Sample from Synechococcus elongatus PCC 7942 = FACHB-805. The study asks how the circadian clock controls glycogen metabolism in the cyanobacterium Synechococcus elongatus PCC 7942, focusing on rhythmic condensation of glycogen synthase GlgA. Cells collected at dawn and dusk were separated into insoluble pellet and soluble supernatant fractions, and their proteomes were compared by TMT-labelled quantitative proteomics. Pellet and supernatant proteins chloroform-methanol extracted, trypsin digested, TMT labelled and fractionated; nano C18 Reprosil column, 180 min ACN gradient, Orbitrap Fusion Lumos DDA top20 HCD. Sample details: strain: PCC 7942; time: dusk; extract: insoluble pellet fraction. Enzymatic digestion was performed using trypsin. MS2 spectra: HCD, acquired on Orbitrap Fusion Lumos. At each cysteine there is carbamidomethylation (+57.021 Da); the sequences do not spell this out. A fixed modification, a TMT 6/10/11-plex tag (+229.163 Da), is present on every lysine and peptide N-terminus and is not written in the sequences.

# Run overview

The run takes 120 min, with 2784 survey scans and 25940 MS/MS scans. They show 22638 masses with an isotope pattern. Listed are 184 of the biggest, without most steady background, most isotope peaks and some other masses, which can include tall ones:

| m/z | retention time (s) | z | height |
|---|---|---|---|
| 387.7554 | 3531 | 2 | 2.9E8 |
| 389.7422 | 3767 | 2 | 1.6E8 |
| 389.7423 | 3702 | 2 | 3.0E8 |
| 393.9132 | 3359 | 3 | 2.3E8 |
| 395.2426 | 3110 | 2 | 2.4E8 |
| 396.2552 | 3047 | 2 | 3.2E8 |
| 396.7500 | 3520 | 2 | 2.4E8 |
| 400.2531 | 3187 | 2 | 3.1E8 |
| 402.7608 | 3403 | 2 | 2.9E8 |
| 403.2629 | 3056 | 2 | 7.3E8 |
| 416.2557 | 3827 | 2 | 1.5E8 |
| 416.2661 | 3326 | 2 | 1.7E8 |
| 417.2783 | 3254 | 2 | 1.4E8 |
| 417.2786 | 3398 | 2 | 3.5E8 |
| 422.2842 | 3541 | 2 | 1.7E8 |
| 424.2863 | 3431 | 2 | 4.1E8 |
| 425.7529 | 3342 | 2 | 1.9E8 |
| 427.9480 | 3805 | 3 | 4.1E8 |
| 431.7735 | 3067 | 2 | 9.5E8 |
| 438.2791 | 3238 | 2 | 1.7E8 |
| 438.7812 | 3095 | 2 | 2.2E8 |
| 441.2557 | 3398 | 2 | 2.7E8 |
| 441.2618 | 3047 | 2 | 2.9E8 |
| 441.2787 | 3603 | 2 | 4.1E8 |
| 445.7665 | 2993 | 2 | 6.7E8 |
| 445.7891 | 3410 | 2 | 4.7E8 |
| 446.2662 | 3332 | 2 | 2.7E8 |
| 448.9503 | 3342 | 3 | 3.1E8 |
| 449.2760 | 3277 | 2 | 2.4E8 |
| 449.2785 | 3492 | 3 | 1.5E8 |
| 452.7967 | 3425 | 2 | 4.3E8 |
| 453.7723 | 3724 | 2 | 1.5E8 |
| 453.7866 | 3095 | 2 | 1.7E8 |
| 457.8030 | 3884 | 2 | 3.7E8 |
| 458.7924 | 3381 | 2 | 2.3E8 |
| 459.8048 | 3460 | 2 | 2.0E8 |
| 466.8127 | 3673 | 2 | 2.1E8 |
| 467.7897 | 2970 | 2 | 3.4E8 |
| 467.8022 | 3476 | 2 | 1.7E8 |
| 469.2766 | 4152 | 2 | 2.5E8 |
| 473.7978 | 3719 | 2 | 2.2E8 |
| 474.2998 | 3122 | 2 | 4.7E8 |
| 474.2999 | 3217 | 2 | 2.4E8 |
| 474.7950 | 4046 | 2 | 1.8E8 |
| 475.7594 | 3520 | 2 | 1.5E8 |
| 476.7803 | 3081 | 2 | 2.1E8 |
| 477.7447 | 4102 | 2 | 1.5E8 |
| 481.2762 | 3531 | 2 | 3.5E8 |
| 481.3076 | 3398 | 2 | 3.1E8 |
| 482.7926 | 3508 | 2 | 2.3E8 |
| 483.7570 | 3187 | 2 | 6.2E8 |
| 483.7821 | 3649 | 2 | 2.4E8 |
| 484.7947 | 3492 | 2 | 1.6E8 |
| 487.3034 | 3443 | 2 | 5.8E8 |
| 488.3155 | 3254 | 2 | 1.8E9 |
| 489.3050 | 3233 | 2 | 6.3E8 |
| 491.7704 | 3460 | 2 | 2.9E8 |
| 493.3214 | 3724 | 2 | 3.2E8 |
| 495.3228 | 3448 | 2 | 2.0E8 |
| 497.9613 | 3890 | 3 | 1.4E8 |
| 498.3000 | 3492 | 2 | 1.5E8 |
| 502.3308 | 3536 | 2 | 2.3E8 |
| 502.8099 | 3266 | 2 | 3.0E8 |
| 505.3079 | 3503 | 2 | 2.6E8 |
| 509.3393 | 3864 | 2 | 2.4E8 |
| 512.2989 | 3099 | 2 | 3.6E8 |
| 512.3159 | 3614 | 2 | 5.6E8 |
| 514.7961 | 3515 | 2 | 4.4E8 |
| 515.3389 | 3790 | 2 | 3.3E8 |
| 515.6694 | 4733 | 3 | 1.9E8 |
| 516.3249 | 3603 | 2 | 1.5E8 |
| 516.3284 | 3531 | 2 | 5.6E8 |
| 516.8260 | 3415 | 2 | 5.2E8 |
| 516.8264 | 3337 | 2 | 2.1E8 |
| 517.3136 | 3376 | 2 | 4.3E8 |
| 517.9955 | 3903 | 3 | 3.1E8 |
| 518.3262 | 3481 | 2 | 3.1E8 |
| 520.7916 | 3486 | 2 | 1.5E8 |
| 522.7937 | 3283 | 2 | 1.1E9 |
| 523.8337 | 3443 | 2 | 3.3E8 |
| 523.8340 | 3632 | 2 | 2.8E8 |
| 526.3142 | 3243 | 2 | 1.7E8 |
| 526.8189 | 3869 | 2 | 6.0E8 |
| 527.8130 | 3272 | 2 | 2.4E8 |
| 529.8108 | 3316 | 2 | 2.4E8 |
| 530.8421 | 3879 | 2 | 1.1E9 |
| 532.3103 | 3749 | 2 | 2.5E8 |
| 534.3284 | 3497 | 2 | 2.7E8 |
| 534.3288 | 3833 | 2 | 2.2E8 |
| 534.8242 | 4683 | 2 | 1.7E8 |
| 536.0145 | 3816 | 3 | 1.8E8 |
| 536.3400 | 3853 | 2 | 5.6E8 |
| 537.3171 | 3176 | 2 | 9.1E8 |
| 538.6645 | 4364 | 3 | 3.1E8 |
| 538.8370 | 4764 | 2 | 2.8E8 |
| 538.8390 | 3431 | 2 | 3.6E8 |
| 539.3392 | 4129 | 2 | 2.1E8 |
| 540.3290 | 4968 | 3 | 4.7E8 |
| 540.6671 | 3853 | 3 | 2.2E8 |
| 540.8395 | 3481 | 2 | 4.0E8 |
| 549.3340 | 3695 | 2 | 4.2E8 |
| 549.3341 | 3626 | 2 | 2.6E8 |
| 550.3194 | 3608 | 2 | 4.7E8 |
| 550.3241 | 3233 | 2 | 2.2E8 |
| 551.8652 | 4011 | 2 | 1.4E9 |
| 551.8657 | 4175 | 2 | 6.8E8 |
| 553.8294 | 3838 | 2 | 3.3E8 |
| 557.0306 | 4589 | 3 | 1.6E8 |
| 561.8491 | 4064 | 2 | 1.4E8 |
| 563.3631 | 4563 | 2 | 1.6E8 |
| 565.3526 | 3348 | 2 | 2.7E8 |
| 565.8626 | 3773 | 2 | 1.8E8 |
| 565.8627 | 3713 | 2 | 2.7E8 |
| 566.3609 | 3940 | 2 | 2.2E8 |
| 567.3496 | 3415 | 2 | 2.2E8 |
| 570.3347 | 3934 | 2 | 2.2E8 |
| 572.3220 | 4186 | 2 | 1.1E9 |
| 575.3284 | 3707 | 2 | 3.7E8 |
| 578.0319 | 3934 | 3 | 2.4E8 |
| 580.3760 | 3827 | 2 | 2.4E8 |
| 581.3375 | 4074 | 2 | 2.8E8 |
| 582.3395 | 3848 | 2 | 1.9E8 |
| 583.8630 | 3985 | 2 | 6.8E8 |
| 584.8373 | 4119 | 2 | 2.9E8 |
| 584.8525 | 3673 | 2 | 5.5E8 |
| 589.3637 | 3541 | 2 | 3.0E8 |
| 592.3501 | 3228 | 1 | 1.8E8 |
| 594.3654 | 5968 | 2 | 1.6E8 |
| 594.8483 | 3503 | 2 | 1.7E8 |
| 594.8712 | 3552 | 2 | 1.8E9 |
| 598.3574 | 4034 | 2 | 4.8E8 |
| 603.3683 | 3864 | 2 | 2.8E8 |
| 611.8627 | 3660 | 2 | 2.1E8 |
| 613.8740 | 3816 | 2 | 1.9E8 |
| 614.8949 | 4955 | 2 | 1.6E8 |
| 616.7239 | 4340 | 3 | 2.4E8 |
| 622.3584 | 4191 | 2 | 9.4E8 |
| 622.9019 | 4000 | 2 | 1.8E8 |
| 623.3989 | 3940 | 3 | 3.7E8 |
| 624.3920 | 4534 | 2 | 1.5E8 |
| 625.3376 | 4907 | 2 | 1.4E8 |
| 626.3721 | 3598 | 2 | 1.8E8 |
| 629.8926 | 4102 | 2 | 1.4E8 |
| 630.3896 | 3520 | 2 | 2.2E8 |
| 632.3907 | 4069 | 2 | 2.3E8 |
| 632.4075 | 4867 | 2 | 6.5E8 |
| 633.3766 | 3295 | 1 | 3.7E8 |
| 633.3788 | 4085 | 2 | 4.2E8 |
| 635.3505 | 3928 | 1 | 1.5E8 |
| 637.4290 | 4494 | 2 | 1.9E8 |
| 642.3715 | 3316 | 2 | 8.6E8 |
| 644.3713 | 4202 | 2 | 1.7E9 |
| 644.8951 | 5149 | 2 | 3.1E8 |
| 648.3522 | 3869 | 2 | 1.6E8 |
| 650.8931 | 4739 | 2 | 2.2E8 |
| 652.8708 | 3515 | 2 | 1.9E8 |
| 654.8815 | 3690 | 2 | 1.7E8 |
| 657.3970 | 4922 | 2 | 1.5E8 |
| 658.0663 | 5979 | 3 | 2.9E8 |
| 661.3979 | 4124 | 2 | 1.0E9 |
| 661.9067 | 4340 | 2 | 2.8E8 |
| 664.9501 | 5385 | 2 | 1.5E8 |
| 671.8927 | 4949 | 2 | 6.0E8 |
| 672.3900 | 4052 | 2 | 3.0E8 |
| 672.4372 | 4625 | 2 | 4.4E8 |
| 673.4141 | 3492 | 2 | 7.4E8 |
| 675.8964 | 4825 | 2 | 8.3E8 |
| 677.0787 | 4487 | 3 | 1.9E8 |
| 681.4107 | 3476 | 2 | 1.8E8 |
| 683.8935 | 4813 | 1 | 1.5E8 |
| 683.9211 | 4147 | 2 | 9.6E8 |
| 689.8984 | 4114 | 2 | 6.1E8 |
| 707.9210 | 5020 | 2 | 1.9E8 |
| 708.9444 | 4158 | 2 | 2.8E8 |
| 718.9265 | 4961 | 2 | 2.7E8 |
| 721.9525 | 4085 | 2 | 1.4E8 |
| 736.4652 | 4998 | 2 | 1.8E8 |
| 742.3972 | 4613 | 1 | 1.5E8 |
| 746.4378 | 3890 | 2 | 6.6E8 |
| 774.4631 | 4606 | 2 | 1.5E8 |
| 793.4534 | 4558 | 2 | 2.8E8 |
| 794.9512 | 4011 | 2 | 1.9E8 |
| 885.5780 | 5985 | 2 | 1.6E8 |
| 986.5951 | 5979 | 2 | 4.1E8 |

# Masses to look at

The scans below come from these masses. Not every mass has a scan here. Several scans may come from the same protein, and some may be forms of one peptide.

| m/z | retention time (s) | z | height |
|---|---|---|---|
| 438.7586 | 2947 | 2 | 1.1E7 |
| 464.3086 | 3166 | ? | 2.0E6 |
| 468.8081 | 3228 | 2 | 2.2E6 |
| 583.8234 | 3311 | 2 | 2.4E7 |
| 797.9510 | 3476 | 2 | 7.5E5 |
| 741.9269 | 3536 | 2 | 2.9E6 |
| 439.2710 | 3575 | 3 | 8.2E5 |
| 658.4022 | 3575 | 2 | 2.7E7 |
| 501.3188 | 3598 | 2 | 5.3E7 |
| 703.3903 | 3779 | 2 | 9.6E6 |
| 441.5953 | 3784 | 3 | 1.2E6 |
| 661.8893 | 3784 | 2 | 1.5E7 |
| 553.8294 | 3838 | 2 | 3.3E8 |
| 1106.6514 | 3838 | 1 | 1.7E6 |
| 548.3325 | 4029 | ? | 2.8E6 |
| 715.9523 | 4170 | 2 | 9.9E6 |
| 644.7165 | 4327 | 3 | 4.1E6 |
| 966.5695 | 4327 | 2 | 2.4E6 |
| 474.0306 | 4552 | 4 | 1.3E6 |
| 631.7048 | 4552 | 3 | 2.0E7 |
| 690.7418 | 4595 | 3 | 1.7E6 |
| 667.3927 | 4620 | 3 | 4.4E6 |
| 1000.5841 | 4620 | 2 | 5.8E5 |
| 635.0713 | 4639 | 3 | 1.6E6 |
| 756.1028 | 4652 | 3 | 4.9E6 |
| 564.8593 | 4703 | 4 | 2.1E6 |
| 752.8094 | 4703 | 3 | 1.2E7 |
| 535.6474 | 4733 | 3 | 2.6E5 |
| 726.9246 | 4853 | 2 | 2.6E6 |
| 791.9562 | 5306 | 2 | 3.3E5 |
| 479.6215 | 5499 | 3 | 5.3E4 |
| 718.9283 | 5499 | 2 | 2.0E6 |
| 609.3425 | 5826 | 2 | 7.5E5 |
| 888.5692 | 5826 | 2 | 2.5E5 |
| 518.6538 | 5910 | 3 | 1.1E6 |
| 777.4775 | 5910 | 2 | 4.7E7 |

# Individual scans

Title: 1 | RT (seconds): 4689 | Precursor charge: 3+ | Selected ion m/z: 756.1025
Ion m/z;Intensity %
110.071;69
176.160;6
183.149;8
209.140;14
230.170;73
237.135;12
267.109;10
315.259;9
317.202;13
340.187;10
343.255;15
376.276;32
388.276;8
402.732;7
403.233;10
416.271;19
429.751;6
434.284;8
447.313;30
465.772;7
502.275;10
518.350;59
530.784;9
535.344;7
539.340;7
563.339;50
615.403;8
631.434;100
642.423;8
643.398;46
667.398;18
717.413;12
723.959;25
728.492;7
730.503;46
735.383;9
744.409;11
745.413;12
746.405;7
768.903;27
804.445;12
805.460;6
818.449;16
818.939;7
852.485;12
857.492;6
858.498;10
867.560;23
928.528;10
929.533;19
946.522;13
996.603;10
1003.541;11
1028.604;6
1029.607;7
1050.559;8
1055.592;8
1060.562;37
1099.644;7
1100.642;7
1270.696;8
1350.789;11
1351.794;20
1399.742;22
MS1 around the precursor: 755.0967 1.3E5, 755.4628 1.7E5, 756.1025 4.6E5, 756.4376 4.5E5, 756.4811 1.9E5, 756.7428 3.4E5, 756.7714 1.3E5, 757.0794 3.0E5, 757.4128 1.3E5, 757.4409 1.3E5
Plausible peptides: {"SVFPGTQGGPLEHVIAAK": "99%"}
Protein: Serine hydroxymethyltransferase (glyA, Q31RK5)
Fragment assignments:
  110.071 imm. H
  209.140 HV-CO internal
  230.170 tag ion
  237.135 HV internal
  267.109 EH internal
  317.202 b1
  340.187 PLE internal
  376.276 y1
  388.276 a2
  416.271 b2
  434.284 y6 2+
  447.313 y2
  518.350 y3
  535.344 a3
  563.339 b3
  631.434 y4
  717.413 b5
  730.503 y5
  768.903 b13 2+
  852.485 y15 2+
  867.560 y6
  946.522 b7
  996.603 y7
  1003.541 b8
  1060.562 b9
  1270.696 b11
  1399.742 b12

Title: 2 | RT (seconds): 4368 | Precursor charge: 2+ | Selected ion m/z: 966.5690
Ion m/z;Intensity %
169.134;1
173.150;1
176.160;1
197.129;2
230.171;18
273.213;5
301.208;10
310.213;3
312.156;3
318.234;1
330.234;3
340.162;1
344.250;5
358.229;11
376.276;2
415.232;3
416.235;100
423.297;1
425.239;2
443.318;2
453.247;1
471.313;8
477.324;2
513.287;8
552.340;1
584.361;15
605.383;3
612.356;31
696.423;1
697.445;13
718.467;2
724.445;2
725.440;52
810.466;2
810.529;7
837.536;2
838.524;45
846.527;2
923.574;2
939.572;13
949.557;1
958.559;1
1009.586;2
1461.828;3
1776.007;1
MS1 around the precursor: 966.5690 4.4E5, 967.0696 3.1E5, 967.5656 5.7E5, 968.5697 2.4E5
Plausible peptides: {"QLPQNLYQIQTK": "90%"}
Protein: Proline--tRNA ligase (proS, Q31LT0)
Fragment assignments:
  230.171 tag ion
  330.234 a1
  358.229 b1
  376.276 y1
  443.318 a2
  471.313 b2
  477.324 y2
  605.383 y3
  696.423 b4
  718.467 y4
  810.466 b5
  846.527 y5
  1009.586 y6
  1461.828 y10

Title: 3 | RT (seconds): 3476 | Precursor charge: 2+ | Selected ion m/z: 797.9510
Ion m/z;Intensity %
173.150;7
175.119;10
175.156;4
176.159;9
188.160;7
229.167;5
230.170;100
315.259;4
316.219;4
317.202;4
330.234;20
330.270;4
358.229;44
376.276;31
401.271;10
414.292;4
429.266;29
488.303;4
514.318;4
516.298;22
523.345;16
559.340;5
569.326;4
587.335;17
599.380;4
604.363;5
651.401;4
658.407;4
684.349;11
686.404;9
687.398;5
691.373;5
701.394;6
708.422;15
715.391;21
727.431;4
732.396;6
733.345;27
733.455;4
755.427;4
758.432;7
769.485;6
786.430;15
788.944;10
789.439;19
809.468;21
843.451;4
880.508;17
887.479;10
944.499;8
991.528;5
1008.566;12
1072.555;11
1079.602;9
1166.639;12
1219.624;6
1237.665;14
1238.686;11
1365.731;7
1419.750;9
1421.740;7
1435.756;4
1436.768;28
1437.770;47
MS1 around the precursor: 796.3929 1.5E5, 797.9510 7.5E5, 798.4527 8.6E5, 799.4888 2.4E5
Plausible peptides: {"QASAQATGQFK": "99%"}
Protein: Succinate dehydrogenase subunit B (Synpcc7942_1533, Q31N06)
Fragment assignments:
  230.170 tag ion
  330.234 a1
  358.229 b1
  376.276 y1
  401.271 a2
  429.266 b2
  488.303 a3
  516.298 b3
  523.345 y2
  559.340 a4
  569.326 b4-H2O
  587.335 b4
  651.401 y3
  687.398 a5
  708.422 y4
  715.391 b5
  758.432 a6
  786.430 b6
  788.944 p-H2O 2+
  789.439 p-NH3 2+
  809.468 y5
  880.508 y6
  887.479 b7
  944.499 b8
  1008.566 y7
  1072.555 b9
  1079.602 y8
  1166.639 y9
  1219.624 b10
  1237.665 y10
  1238.686 y10 iso1

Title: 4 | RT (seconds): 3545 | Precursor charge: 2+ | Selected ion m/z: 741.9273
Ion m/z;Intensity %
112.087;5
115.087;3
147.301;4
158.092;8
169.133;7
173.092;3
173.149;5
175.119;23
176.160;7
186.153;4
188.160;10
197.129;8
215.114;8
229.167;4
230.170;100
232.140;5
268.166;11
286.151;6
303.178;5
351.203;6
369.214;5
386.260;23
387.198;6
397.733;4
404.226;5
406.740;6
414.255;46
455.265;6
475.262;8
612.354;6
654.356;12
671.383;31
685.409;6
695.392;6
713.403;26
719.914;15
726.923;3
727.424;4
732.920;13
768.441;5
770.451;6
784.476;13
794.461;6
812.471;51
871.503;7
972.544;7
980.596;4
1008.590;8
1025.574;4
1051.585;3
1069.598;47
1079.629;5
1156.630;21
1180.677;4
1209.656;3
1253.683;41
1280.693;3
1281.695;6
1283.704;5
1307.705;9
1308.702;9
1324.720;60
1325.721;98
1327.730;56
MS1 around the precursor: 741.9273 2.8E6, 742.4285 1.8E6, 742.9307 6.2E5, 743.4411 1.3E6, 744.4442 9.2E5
Plausible peptides: {"PSPTTVPVATAGR": "99%"}
Protein: Carboxysome assembly protein CcmM (ccmM, Q03513)
Fragment assignments:
  112.087 imm. R-NH3
  158.092 y1-NH3
  169.133 VP-CO internal
  173.092 AT internal
  175.119 y1
  197.129 VP internal
  215.114 y2-NH3
  230.170 tag ion
  232.140 y2
  268.166 PVA internal
  286.151 y3-NH3
  303.178 y3
  369.214 PVAT internal
  386.260 a2
  387.198 y4-NH3
  404.226 y4
  414.255 b2
  475.262 y5
  612.354 b4
  654.356 y7-NH3
  671.383 y7
  685.409 a5
  695.392 b5-H2O
  713.403 b5
  732.920 p-H2O 2+
  770.451 y8
  784.476 a6
  794.461 b6-H2O
  812.471 b6
  871.503 y9
  972.544 y10
  980.596 a8
  1008.590 b8
  1051.585 y11-H2O
  1069.598 y11
  1079.629 b9
  1156.630 y12
  1180.677 b10

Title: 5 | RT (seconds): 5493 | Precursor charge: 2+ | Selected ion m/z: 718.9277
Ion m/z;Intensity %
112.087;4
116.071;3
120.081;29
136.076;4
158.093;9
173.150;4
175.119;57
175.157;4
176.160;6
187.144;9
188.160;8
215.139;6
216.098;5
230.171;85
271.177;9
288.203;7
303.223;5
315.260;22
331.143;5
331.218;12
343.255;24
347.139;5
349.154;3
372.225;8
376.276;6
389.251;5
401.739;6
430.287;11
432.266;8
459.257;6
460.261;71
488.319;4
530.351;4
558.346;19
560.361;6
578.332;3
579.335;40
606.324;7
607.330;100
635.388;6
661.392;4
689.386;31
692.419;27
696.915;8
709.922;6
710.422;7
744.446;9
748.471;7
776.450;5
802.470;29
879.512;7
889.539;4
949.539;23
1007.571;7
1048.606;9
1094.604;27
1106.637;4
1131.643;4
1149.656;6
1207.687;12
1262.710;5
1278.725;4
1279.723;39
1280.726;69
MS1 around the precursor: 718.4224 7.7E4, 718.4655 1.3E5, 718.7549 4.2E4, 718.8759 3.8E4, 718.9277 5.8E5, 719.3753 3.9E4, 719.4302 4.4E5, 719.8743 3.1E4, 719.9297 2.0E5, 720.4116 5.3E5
Plausible peptides: {"LSQMLFVTLR": "99%"}
Protein: Proline--tRNA ligase (proS, Q31LT0)
Fragment assignments:
  112.087 imm. R-NH3
  120.081 imm. F
  158.093 y1-NH3
  175.119 y1
  230.171 tag ion
  271.177 y2-NH3
  288.203 y2
  315.260 a1
  343.255 b1
  347.139 SQM internal
  372.225 y3-NH3
  389.251 y3
  430.287 b2
  488.319 y4
  530.351 a3
  558.346 b3
  635.388 y5
  661.392 a4
  689.386 b4
  709.922 p-H2O 2+
  710.422 p-NH3 2+
  748.471 y6
  802.470 b5
  879.512 y7
  949.539 b6
  1007.571 y8
  1048.606 b7
  1094.604 y9
  1131.643 b8-H2O
  1149.656 b8

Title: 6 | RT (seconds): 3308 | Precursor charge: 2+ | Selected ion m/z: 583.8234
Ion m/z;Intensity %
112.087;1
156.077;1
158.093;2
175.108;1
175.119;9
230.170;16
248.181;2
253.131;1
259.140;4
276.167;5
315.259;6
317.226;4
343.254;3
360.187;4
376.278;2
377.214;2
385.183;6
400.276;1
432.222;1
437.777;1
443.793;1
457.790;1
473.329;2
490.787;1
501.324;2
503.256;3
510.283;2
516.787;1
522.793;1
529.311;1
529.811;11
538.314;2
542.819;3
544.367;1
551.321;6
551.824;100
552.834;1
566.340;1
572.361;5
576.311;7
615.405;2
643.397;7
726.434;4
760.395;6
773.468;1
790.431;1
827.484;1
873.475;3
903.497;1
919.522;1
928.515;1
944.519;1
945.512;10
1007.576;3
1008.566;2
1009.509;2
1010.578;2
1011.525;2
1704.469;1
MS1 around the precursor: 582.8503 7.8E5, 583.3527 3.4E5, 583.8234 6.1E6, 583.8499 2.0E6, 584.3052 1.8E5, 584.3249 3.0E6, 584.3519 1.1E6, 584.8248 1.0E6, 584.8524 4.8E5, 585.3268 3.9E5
Plausible peptides: {"LGTAAM[Oxidation]TTR": "99%"}
Protein: Serine hydroxymethyltransferase (glyA, Q31RK5)
Fragment assignments:
  112.087 imm. R-NH3
  158.093 y1-NH3
  175.119 y1
  230.170 tag ion
  259.140 y2-NH3
  276.167 y2
  315.259 a1
  343.254 b1
  360.187 y3-NH3
  377.214 y3
  400.276 b2
  473.329 a3
  501.324 b3
  544.367 a4
  551.824 p-CH4SO 2+
  572.361 b4
  615.405 a5
  643.397 b5
  726.434 b6-CH4SO
  760.395 y8-CH4SO
  790.431 b6
  827.484 b7-CH4SO
  873.475 b7-H2O

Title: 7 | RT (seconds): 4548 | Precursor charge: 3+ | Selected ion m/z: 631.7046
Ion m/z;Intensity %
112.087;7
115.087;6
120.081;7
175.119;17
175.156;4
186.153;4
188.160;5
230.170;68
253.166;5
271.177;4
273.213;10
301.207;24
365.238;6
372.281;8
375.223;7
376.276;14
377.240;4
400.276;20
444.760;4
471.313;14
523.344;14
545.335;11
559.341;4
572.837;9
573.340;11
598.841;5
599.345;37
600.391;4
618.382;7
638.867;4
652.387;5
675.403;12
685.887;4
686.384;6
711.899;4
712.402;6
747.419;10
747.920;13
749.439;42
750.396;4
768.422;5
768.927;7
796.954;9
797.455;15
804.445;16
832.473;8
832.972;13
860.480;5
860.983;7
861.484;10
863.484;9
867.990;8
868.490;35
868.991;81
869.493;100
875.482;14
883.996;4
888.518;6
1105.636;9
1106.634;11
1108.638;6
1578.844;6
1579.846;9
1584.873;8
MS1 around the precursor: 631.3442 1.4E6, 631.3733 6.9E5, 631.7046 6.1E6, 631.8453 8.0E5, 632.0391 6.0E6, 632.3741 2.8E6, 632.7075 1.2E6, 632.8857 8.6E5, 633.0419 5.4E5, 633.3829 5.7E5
Plausible peptides: {"AVAFGEALRPEFK": "99%"}
Protein: Serine hydroxymethyltransferase (glyA, Q31RK5)
Fragment assignments:
  112.087 imm. R-NH3
  120.081 imm. F
  230.170 tag ion
  273.213 a1
  301.207 b1
  372.281 a2
  375.223 y4 2+
  376.276 y1
  400.276 b2
  444.760 y5-NH3 2+
  471.313 b3
  523.344 y2
  545.335 y7 2+
  572.837 b9 2+
  573.340 b9 2+ iso1
  618.382 b4
  652.387 y3
  675.403 b5
  685.887 b11 2+
  686.384 b11 2+ iso1
  711.899 y10 2+
  712.402 y10 2+ iso1
  747.419 y11 2+
  747.920 y11 2+ iso1
  749.439 y4
  796.954 y12 2+
  797.455 y12 2+ iso1
  804.445 b6
  875.482 b7
  888.518 y5-NH3

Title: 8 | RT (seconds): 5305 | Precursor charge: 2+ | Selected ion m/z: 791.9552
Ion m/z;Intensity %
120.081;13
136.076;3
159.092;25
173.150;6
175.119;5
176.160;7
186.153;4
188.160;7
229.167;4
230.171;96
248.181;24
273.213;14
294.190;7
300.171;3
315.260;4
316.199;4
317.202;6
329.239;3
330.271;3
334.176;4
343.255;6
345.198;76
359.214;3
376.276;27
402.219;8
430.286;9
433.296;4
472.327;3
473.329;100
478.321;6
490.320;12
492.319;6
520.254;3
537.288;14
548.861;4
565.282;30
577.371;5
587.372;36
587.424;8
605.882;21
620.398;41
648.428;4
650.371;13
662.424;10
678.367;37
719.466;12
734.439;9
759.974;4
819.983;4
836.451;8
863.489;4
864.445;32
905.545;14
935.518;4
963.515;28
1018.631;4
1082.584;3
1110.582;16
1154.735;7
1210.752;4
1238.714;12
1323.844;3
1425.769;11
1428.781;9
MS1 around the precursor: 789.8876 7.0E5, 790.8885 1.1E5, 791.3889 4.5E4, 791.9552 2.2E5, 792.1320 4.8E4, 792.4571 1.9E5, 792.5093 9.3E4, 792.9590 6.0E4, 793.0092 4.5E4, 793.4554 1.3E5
Plausible peptides: {"N[Deamidated]GYIWVFPK": "99%"}
Protein: Geranylgeranyl reductase (Synpcc7942_0508, Q31QX9)
Fragment assignments:
  120.081 imm. F
  136.076 imm. Y
  159.092 imm. W
  230.171 tag ion
  300.171 IW internal
  317.202 a1
  334.176 GYI internal
  345.198 b1
  376.276 y1
  402.219 b2
  473.329 y2
  520.254 GYIW internal
  537.288 a3
  565.282 b3
  620.398 y3
  650.371 a4
  678.367 b4
  719.466 y4
  836.451 a5
  864.445 b5
  905.545 y5
  935.518 a6
  963.515 b6
  1018.631 y6
  1082.584 a7
  1110.582 b7
  1238.714 y8

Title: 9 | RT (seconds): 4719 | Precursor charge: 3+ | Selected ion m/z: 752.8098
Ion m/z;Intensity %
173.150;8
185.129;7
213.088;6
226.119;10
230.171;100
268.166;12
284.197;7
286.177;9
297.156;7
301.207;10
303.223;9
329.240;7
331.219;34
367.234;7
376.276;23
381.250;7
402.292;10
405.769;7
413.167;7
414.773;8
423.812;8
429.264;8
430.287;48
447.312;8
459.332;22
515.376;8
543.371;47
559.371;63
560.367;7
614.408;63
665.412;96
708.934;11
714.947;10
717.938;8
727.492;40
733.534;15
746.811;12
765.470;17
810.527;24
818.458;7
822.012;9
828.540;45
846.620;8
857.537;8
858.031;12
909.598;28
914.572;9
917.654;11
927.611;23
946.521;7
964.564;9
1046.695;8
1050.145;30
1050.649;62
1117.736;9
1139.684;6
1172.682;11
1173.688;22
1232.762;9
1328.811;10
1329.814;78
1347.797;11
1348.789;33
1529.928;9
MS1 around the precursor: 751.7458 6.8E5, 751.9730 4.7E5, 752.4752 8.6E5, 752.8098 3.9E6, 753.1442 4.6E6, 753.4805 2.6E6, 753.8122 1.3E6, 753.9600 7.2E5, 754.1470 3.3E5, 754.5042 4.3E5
Plausible peptides: {"TVIALTVPDAEALKK": "99%"}
Protein: Proline--tRNA ligase (proS, Q31LT0)
Fragment assignments:
  185.129 IA internal
  213.088 PD internal
  230.171 tag ion
  268.166 ALT-H2O internal
  284.197 VIA internal
  286.177 ALT internal
  303.223 a1
  331.219 b1
  376.276 y1
  402.292 a2
  413.167 PDAE internal
  423.812 y3 2+
  430.287 b2
  459.332 y4 2+
  515.376 a3
  543.371 b3
  559.371 y6 2+
  614.408 b4
  665.412 y8 2+
  714.947 y9 2+
  727.492 b5
  733.534 y2
  746.811 p-H2O 3+
  765.470 y10 2+
  810.527 b6-H2O
  822.012 y11 2+
  828.540 b6
  846.620 y3
  857.537 y12 2+
  858.031 y12 2+ iso1
  909.598 b7-H2O
  917.654 y4
  927.611 b7
  1046.695 y5
  1117.736 y6
  1139.684 b9
  1232.762 y7
  1329.814 y8
  1529.928 y10

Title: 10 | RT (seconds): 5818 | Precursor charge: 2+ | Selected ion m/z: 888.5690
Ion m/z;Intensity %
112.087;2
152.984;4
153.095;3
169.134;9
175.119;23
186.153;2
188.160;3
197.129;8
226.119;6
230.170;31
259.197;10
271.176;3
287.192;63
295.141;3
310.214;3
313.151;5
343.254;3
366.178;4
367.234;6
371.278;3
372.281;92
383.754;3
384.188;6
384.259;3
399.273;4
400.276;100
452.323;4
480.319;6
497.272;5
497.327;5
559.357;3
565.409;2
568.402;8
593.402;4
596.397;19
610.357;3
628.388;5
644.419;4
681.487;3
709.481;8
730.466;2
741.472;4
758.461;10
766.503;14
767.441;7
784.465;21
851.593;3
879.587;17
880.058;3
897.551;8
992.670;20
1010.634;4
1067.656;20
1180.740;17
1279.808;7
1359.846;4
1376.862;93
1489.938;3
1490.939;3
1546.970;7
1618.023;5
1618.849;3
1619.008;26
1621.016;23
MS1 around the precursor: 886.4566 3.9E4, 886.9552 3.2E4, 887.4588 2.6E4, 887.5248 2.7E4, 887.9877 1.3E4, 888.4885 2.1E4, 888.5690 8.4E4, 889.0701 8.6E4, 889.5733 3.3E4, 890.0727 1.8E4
Plausible peptides: {"GIPVLGLLPQSALLR": "99%"}
Protein: DRTGG domain-containing protein (Synpcc7942_0863, Q31PX6)
Fragment assignments:
  112.087 imm. R-NH3
  169.134 PV-CO internal
  175.119 y1
  197.129 PV internal
  226.119 PQ internal
  230.170 tag ion
  259.197 a1
  271.176 y2-NH3
  287.192 b1
  295.141 PQS-H2O internal
  310.214 IPV internal
  313.151 PQS internal
  367.234 PVLG internal
  372.281 a2
  384.188 PQSA internal
  384.259 y3-NH3
  400.276 b2
  480.319 PVLGL internal
  497.272 PQSAL internal
  497.327 b3
  559.357 y5
  568.402 a4
  593.402 PVLGLL internal
  596.397 b4
  610.357 PQSALL internal
  681.487 a5
  709.481 b5
  766.503 b6
  767.441 y7-NH3
  784.465 y7
  851.593 a7
  879.587 b7
  880.058 p-NH3 2+
  897.551 y8
  992.670 b8
  1010.634 y9
  1067.656 y10
  1180.740 y11
  1279.808 y12
  1359.846 y13-NH3
  1376.862 y13
  1489.938 y14
  1490.939 y14 iso1

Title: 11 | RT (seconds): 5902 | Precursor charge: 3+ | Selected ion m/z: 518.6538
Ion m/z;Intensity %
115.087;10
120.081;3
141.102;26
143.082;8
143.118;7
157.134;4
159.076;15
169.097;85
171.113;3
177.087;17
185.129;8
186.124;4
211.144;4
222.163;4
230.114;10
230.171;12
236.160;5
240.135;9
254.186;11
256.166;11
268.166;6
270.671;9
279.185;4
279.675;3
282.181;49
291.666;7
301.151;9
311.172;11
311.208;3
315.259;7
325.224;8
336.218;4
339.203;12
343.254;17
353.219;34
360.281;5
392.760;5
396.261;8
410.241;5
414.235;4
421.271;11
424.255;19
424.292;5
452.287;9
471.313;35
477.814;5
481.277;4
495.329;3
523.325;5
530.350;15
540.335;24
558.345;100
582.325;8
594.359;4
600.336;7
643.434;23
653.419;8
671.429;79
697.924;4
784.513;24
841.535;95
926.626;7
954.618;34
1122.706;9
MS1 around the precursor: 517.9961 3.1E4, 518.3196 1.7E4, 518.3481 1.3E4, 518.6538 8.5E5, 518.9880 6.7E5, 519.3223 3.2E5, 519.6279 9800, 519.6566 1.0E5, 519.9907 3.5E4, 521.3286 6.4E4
Plausible peptides: {"LQSLLGLPAIAAAS": "99%"}
Protein: DRTGG domain-containing protein (Synpcc7942_0863, Q31PX6)
Fragment assignments:
  115.087 AA-CO internal
  141.102 PA-CO internal
  143.082 AA internal
  143.118 LG-CO internal
  157.134 AI-CO internal
  159.076 y2-H2O
  169.097 PA internal
  171.113 LG internal
  177.087 y2
  185.129 AI internal
  211.144 LP internal
  230.114 y3-H2O
  230.171 tag ion
  256.166 AIA internal
  268.166 GLP internal
  282.181 LPA internal
  301.151 y4-H2O
  315.259 a1
  339.203 GLPA internal
  343.254 b1
  353.219 PAIA internal
  414.235 y5-H2O
  424.255 PAIAA internal
  471.313 b2
  530.350 a3
  540.335 b3-H2O
  558.345 b3
  582.325 y7-H2O
  600.336 y7
  643.434 a4
  653.419 b4-H2O
  671.429 b4
  784.513 b5
  841.535 b6
  926.626 a7
  954.618 b7
  1122.706 b9

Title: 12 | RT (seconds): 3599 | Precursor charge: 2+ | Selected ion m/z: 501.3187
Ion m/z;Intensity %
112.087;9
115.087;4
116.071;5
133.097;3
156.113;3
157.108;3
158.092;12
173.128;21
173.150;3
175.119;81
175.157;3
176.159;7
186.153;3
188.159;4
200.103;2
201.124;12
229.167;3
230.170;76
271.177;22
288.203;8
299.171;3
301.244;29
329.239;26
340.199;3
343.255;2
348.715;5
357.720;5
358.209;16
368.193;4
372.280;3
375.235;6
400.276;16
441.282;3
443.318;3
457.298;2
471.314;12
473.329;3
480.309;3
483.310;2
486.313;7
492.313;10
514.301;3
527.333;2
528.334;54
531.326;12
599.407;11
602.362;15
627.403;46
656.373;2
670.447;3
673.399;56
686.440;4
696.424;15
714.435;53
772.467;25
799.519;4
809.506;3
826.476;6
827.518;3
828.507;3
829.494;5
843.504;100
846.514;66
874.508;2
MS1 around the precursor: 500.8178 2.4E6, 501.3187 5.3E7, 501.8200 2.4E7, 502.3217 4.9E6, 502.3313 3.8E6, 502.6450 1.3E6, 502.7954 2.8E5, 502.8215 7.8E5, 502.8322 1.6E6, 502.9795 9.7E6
Plausible peptides: {"VAAGVSIR": "99%"}
Protein: Carboxysome assembly protein CcmM (ccmM, Q03513)
Fragment assignments:
  112.087 imm. R-NH3
  157.108 y1-H2O
  158.092 y1-NH3
  173.128 SI-CO internal
  175.119 y1
  200.103 AAG internal
  201.124 SI internal
  230.170 tag ion
  271.177 y2-NH3
  288.203 y2
  299.171 AAGV internal
  301.244 a1
  329.239 b1
  358.209 y3-NH3
  372.280 a2
  375.235 y3
  400.276 b2
  443.318 a3
  471.314 b3
  492.313 p-H2O 2+
  514.301 y5-NH3
  528.334 b4
  531.326 y5
  599.407 a5
  602.362 y6
  627.403 b5
  656.373 y7-NH3
  673.399 y7
  686.440 a6
  696.424 b6-H2O
  714.435 b6
  799.519 a7
  809.506 b7-H2O
  827.518 b7

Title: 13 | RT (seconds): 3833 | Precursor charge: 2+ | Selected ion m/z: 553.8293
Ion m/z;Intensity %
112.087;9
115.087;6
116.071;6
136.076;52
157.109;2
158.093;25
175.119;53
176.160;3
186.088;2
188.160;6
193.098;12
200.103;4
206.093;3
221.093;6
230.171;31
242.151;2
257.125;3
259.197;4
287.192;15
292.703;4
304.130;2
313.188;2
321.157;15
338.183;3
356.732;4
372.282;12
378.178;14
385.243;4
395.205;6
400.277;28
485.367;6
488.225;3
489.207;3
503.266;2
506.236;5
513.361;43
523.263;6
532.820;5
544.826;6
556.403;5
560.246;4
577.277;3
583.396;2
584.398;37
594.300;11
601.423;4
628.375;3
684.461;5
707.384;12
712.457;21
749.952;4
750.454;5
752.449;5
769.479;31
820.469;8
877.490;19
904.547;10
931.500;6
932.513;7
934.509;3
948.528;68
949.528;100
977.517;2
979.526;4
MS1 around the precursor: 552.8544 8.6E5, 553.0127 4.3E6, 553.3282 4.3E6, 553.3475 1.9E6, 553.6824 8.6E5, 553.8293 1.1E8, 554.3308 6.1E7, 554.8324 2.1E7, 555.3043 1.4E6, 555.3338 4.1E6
Plausible peptides: {"GLLAQGYR": "99%"}
Protein: Carboxysome assembly protein CcmM (ccmM, Q03513)
Fragment assignments:
  112.087 imm. R-NH3
  136.076 imm. Y
  157.109 y1-H2O
  158.093 y1-NH3
  175.119 y1
  186.088 QG internal
  193.098 GY-CO internal
  200.103 AQ internal
  221.093 GY internal
  230.171 tag ion
  257.125 AQG internal
  259.197 a1
  287.192 b1
  313.188 LAQ internal
  321.157 y2-NH3
  338.183 y2
  372.282 a2
  378.178 y3-NH3
  395.205 y3
  400.277 b2
  485.367 a3
  506.236 y4-NH3
  513.361 b3
  523.263 y4
  544.826 p-H2O 2+
  556.403 a4
  577.277 y5-NH3
  584.398 b4
  594.300 y5
  684.461 a5
  707.384 y6
  712.457 b5
  752.449 b6-NH3
  769.479 b6
  820.469 y7

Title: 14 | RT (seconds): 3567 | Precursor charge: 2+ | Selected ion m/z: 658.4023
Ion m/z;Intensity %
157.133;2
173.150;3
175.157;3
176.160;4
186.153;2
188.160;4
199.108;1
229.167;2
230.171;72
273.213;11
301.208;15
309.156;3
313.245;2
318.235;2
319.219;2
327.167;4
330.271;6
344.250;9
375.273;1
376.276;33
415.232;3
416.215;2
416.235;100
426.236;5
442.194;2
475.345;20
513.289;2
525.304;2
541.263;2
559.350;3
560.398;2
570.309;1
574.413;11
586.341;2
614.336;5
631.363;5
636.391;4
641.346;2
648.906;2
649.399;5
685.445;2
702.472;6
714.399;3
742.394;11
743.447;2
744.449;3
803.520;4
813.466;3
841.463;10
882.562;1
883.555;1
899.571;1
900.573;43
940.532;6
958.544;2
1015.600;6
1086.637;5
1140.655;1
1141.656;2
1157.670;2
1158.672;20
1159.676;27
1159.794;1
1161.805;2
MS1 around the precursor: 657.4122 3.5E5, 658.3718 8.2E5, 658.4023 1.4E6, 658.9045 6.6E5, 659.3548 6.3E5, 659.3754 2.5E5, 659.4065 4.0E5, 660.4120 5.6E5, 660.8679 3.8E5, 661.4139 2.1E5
Plausible peptides: {"ADPTQVVK": "99%"}
Protein: Proline--tRNA ligase (proS, Q31LT0)
Fragment assignments:
  199.108 PT internal
  230.171 tag ion
  273.213 a1
  301.208 b1
  309.156 PTQ-H2O internal
  327.167 PTQ internal
  376.276 y1
  416.235 b2
  426.236 PTQV internal
  442.194 DPTQ internal
  475.345 y2
  513.289 b3
  525.304 PTQVV internal
  574.413 y3
  586.341 a4
  614.336 b4
  649.399 p-H2O 2+
  685.445 y4-NH3
  702.472 y4
  714.399 a5
  742.394 b5
  803.520 y5
  813.466 a6
  841.463 b6
  882.562 y6-H2O
  883.555 y6-NH3
  900.573 y6
  940.532 b7
  1015.600 y7

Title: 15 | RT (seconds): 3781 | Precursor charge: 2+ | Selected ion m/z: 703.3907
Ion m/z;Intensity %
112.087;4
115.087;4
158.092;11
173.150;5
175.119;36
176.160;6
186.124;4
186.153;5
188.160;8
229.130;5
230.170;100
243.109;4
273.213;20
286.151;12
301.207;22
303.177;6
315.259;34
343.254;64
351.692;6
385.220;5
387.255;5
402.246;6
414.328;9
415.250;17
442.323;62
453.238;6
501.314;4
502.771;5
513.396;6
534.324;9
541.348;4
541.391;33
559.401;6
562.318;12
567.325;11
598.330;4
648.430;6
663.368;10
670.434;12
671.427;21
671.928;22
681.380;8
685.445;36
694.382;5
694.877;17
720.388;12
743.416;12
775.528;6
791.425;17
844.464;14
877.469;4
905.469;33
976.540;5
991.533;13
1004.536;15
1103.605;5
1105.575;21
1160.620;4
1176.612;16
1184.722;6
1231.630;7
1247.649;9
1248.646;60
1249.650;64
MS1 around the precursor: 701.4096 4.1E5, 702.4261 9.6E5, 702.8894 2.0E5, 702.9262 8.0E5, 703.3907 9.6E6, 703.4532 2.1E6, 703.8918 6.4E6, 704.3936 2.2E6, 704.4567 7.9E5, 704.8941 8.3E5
Plausible peptides: {"ANFTGANVVGAR": "99%"}
Protein: Pentapeptide repeat (Synpcc7942_0415, Q31R72)
Fragment assignments:
  112.087 imm. R-NH3
  158.092 y1-NH3
  175.119 y1
  229.130 y2-NH3
  230.170 tag ion
  243.109 GAN internal
  273.213 a1
  286.151 y3-NH3
  301.207 b1
  303.177 y3
  385.220 y4-NH3
  387.255 a2
  402.246 y4
  415.250 b2
  501.314 y5
  534.324 a3
  562.318 b3
  598.330 y6-NH3
  663.368 b4
  694.382 p-H2O 2+
  694.877 p-NH3 2+
  720.388 b5
  743.416 y8
  791.425 b6
  844.464 y9
  877.469 a7
  905.469 b7
  976.540 a8
  991.533 y10
  1004.536 b8
  1103.605 b9
  1105.575 y11
  1160.620 b10

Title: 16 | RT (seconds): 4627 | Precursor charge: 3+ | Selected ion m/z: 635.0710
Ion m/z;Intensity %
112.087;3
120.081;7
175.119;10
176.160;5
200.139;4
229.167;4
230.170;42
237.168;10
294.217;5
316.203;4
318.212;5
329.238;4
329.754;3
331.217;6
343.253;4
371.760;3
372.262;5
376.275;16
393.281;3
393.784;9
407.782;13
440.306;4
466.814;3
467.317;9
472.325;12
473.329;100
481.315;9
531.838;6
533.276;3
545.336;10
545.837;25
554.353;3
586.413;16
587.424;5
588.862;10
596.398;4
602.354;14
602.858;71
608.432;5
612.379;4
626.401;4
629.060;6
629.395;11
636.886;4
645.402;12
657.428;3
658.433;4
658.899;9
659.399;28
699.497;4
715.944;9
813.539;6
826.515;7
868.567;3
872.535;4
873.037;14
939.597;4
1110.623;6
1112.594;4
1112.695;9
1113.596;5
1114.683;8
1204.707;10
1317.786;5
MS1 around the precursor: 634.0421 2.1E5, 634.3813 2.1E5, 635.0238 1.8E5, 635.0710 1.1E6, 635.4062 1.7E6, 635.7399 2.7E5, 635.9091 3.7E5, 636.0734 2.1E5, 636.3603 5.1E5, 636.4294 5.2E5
Plausible peptides: {"KVGAFENLLPK": "99%"}
Protein: Probable zeta-carotene desaturase (zds, Q31N27)
Fragment assignments:
  120.081 imm. F
  230.170 tag ion
  237.168 y2 2+
  294.217 b1 2+
  372.262 b3 2+
  376.275 y1
  407.782 b4 2+
  473.329 y2
  481.315 b5 2+
  545.837 b6 2+
  586.413 y3
  587.424 b1
  602.858 b7 2+
  629.395 p-NH3 3+
  658.899 y10 2+
  659.399 b8 2+
  699.497 y4
  715.944 b9 2+
  813.539 y5
  1204.707 b7
  1317.786 b8
Probably co-isolated: TITLPLVQR, 2+, precursor 635.41. Ions: y1 175.119, y5 612.379, b4 658.433, y7 826.515, b6 868.567, y8 939.597

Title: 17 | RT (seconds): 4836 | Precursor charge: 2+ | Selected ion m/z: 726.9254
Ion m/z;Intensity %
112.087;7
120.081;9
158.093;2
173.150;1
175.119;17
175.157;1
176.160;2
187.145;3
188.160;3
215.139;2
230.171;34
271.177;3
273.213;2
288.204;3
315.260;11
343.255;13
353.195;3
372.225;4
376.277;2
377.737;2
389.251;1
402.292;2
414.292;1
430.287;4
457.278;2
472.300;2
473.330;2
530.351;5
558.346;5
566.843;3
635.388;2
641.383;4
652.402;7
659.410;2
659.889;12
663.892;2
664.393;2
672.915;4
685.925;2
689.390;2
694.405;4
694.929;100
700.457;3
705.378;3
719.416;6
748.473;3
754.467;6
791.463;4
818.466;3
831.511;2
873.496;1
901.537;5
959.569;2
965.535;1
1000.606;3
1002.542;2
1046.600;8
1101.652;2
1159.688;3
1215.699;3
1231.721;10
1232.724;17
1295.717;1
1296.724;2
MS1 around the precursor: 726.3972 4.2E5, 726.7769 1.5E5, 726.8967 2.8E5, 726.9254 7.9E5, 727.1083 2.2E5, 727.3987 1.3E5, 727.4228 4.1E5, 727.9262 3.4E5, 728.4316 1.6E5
Relative to scan 5, the neutral mass is about 16.00 Da heavier. The peaks in common include that scan's b1, b2, b3, y1, y2, y3, y5 and y6. Moved by the same mass: that scan's b4 to 705.378, b5 to 818.466, b6 to 965.535.
Plausible peptides: {"LSQM[Oxidation]LFVTLR": "99%"}
Protein: Proline--tRNA ligase (proS, Q31LT0)
Fragment assignments:
  112.087 imm. R-NH3
  120.081 imm. F
  158.093 y1-NH3
  175.119 y1
  230.171 tag ion
  271.177 y2-NH3
  288.204 y2
  315.260 a1
  343.255 b1
  372.225 y3-NH3
  389.251 y3
  402.292 a2
  430.287 b2
  530.351 a3
  558.346 b3
  635.388 y5
  641.383 b4-CH4SO
  694.929 p-CH4SO 2+
  705.378 b4
  748.473 y6
  754.467 b5-CH4SO
  818.466 b5
  831.511 y7-CH4SO
  901.537 b6-CH4SO
  959.569 y8-CH4SO
  965.535 b6
  1000.606 b7-CH4SO
  1046.600 b7-H2O
  1101.652 b8-CH4SO

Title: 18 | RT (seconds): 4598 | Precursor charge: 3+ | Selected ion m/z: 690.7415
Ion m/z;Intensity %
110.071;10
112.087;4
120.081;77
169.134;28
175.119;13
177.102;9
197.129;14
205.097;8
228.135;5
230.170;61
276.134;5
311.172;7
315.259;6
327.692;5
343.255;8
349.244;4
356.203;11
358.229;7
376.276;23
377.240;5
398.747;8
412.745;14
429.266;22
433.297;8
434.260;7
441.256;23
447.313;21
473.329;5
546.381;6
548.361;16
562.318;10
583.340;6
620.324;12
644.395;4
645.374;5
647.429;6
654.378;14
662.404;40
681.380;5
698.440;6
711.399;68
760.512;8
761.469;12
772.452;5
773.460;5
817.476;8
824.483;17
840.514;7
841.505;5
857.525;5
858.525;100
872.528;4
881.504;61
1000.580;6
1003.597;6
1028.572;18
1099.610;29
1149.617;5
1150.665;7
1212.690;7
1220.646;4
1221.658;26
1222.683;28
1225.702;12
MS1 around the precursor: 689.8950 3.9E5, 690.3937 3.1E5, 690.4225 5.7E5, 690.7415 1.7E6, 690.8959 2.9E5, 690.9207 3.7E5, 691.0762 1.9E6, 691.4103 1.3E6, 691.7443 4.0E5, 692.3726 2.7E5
Plausible peptides: {"QAPGAGIGFAIPVNTAK": "99%"}
Protein: Uncharacterized serine protease syc0938_d (syc0938_d, P05676)
Fragment assignments:
  120.081 imm. F
  169.134 PV-CO internal
  177.102 GF-CO internal
  197.129 PV internal
  205.097 GF internal
  228.135 GIG internal
  230.170 tag ion
  276.134 GFA internal
  311.172 PVN internal
  358.229 b1
  376.276 y1
  429.266 b2
  447.313 y2
  548.361 y3
  583.340 b4
  644.395 y4-H2O
  645.374 y4-NH3
  654.378 b5
  662.404 y4
  711.399 b6
  761.469 y5
  824.483 b7
  840.514 y6-H2O
  841.505 y6-NH3
  858.525 y6
  881.504 b8
  1000.580 a9
  1028.572 b9
  1099.610 b10
  1212.690 b11
Probably co-isolated: FGADLTLGK, 2+, precursor 690.42. Ions: y2 433.297, b2 434.260, y3 546.381, b4 620.324, y4 647.429, y5 760.512, y8 1003.597

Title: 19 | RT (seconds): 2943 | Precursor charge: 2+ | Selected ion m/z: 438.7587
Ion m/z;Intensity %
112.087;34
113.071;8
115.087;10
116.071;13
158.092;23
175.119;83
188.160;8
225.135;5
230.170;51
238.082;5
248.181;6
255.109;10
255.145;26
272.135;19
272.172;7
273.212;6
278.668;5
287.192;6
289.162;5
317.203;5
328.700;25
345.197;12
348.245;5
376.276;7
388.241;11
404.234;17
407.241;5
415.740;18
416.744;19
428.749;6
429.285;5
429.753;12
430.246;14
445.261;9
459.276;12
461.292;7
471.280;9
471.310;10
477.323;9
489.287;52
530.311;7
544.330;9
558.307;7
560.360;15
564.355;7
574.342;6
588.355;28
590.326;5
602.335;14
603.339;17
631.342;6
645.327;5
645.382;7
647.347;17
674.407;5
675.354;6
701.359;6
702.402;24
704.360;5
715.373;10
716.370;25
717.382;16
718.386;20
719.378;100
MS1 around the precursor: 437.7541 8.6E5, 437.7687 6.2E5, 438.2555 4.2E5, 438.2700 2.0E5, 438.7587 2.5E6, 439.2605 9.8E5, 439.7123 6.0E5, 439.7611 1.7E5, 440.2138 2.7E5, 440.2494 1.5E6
Plausible peptides: none found

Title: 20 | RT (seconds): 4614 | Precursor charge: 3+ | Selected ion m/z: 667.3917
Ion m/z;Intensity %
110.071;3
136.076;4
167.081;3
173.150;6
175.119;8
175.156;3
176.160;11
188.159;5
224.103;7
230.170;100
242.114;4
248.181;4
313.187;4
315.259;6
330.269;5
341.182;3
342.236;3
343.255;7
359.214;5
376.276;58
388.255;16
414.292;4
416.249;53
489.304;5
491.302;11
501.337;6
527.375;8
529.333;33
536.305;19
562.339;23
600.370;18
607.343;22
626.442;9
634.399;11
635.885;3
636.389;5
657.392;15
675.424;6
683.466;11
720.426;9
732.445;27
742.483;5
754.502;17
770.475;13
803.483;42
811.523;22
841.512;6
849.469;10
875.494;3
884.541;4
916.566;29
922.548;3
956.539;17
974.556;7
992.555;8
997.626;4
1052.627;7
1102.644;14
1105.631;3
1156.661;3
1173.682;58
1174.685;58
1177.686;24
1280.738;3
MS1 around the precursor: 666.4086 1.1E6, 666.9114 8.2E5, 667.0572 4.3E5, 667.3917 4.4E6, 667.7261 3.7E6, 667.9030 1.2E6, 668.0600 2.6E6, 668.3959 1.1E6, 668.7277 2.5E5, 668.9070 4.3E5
Plausible peptides: {"IAIVGAGPSGVELACK": "99%"}
Protein: DhnA (SEB0018, Q935X8)
Fragment assignments:
  224.103 GPS-H2O internal
  230.170 tag ion
  242.114 GPS internal
  315.259 a1
  341.182 PSGV internal
  343.255 b1
  376.276 y1
  414.292 b2
  527.375 b3
  536.305 y2
  607.343 y3
  626.442 b4
  683.466 b5
  720.426 y4
  754.502 b6
  811.523 b7
  849.469 y5
  1052.627 b10
  1280.738 b12

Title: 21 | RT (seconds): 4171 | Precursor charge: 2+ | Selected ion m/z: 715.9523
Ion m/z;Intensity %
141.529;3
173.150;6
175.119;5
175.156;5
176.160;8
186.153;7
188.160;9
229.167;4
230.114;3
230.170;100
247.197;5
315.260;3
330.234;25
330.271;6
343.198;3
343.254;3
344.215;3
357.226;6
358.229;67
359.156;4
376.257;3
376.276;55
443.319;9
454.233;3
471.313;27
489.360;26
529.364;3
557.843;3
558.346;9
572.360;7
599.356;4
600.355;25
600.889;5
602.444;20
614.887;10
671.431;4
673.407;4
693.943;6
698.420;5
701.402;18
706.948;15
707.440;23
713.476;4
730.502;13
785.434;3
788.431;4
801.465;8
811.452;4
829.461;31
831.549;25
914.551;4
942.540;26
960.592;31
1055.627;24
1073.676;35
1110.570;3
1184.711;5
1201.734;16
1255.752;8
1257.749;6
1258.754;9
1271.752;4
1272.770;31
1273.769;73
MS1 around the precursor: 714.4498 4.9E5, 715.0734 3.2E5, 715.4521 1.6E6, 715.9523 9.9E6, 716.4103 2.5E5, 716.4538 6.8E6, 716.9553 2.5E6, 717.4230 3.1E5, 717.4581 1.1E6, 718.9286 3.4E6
Plausible peptides: {"QIETQLLK": "99%"}
Protein: Uncharacterized serine protease syc0938_d (syc0938_d, P05676)
Fragment assignments:
  230.114 TQ internal
  230.170 tag ion
  330.234 a1
  343.198 TQL internal
  358.229 b1
  359.156 ETQ internal
  376.276 y1
  443.319 a2
  471.313 b2
  489.360 y2
  572.360 a3
  600.355 b3
  602.444 y3
  673.407 a4
  701.402 b4
  706.948 p-H2O 2+
  707.440 p-NH3 2+
  713.476 y4-NH3
  730.502 y4
  801.465 a5
  811.452 b5-H2O
  829.461 b5
  831.549 y5
  914.551 a6
  942.540 b6
  960.592 y6
  1055.627 b7
  1073.676 y7

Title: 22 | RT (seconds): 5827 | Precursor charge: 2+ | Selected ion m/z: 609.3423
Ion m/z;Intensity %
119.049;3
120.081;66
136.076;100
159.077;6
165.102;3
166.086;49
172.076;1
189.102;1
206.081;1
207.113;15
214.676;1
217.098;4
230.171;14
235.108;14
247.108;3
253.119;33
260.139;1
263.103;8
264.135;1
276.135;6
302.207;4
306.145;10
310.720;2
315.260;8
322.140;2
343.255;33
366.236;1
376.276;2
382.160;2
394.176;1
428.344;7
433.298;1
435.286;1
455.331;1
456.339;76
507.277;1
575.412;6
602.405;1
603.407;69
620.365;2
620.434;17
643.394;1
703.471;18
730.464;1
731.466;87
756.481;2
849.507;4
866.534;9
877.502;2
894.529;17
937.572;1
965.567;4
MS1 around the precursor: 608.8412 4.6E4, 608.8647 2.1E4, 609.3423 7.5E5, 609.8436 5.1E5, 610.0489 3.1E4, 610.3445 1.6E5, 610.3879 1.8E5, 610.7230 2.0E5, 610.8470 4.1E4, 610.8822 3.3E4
Plausible peptides: {"LIFQYASF": "99%"}
Protein: Photosystem II protein D1 2 (psbA2, P04997) (or a close relative)
Fragment assignments:
  120.081 imm. F
  136.076 imm. Y
  159.077 AS internal
  166.086 y1
  230.171 tag ion
  235.108 y2-H2O
  253.119 y2
  276.135 FQ internal
  306.145 y3-H2O
  315.260 a1
  322.140 YAS internal
  343.255 b1
  428.344 a2
  456.339 b2
  575.412 a3
  603.407 b3
  703.471 a4
  731.466 b4
  866.534 a5
  877.502 b5-NH3
  894.529 b5
  937.572 a6
  965.567 b6

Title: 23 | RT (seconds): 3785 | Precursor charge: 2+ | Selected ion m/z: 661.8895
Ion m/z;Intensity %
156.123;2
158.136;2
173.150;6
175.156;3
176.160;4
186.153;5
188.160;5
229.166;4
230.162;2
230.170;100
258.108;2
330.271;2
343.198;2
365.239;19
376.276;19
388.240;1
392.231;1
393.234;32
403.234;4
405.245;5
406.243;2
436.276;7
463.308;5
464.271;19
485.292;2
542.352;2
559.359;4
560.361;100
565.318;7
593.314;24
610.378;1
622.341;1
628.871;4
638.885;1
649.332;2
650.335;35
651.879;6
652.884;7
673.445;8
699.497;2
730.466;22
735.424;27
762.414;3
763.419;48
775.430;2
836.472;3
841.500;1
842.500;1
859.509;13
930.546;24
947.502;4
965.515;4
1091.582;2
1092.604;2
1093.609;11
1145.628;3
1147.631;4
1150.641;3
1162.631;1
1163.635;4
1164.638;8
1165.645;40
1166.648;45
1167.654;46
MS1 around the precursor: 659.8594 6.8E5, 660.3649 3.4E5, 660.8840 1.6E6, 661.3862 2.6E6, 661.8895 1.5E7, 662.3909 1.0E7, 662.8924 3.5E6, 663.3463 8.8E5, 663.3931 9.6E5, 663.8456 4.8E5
Plausible peptides: {"YAEGLPSK": "99%"}
Protein: Serine hydroxymethyltransferase (glyA, Q31RK5)
Fragment assignments:
  230.170 tag ion
  258.108 AEG internal
  365.239 a1
  376.276 y1
  393.234 b1
  436.276 a2
  463.308 y2
  464.271 b2
  542.352 y3-H2O
  560.361 y3
  565.318 a3
  593.314 b3
  622.341 a4
  650.335 b4
  652.884 p-H2O 2+
  673.445 y4
  730.466 y5
  735.424 a5
  763.419 b5
  841.500 y6-H2O
  842.500 y6-H2O iso1
  859.509 y6
  930.546 y7
  947.502 b7

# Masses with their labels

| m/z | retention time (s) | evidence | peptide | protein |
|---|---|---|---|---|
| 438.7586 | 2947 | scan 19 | unknown | - |
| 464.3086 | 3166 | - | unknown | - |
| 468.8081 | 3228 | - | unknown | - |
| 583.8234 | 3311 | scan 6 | LGTAAM[Oxidation]TTR | glyA |
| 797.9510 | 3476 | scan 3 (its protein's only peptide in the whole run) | QASAQATGQFK | Succinate dehydrogenase subunit B (Q31N06) (rests on one peptide) |
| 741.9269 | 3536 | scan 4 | PSPTTVPVATAGR | ccmM |
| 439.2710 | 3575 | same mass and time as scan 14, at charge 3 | ADPTQVVK | proS |
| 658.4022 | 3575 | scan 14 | ADPTQVVK | proS |
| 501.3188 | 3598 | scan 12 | VAAGVSIR | ccmM |
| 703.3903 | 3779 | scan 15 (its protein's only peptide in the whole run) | ANFTGANVVGAR | Pentapeptide repeat (Q31R72) (rests on one peptide) |
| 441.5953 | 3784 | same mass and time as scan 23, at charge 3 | YAEGLPSK | glyA |
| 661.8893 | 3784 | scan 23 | YAEGLPSK | glyA |
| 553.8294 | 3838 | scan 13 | GLLAQGYR | ccmM |
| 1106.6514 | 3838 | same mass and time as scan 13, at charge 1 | GLLAQGYR | ccmM |
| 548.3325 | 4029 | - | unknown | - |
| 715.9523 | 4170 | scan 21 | QIETQLLK | syc0938_d |
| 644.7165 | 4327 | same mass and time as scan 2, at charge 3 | QLPQNLYQIQTK | proS |
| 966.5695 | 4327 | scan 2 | QLPQNLYQIQTK | proS |
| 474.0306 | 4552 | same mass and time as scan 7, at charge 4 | AVAFGEALRPEFK | glyA |
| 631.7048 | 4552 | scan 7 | AVAFGEALRPEFK | glyA |
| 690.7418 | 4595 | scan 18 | QAPGAGIGFAIPVNTAK | syc0938_d |
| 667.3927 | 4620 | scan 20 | IAIVGAGPSGVELACK | DhnA (Q935X8) |
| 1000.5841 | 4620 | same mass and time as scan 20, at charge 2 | IAIVGAGPSGVELACK | DhnA (Q935X8) |
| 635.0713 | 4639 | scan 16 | KVGAFENLLPK | zds |
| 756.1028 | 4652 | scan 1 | SVFPGTQGGPLEHVIAAK | glyA |
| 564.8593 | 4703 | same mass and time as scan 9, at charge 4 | TVIALTVPDAEALKK | proS |
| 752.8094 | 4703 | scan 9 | TVIALTVPDAEALKK | proS |
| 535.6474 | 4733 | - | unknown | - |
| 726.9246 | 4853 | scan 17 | LSQM[Oxidation]LFVTLR | proS |
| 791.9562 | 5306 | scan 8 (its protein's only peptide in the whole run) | N[Deamidated]GYIWVFPK | Geranylgeranyl reductase (Q31QX9) (rests on one peptide) |
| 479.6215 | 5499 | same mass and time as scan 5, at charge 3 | LSQMLFVTLR | proS |
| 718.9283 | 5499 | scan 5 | LSQMLFVTLR | proS |
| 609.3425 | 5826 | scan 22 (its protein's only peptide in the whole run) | LIFQYASF | psbA2 (or a close relative) (rests on one peptide) |
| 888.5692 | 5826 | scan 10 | GIPVLGLLPQSALLR | DRTGG domain-containing protein (Q31PX6) |
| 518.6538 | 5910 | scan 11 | LQSLLGLPAIAAAS | DRTGG domain-containing protein (Q31PX6) |
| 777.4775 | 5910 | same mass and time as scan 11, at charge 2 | LQSLLGLPAIAAAS | DRTGG domain-containing protein (Q31PX6) |

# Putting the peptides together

- Scans 1, 6, 7 and 23: 4 peptides of Serine hydroxymethyltransferase (glyA, Q31RK5). These scans cover residues 56-63, 255-285 and 364-372 of its 427 residues.
- Scans 2, 5, 9, 14 and 17: 4 peptides of Proline--tRNA ligase (proS, Q31LT0). These scans cover residues 3-12, 130-141, 274-281 and 327-341 of its 600 residues.
- Scans 4, 12 and 13: 3 peptides of Carboxysome assembly protein CcmM (ccmM, Q03513). These scans cover residues 2-14, 44-51 and 465-472 of its 539 residues.
- Scans 10 and 11: 2 peptides of DRTGG domain-containing protein (Synpcc7942_0863, Q31PX6). These scans cover residues 226-240 and 380-393 of its 393 residues.
- Scans 18 and 21: 2 peptides of Uncharacterized serine protease syc0938_d (syc0938_d, P05676). These scans cover residues 270-294 of its 406 residues.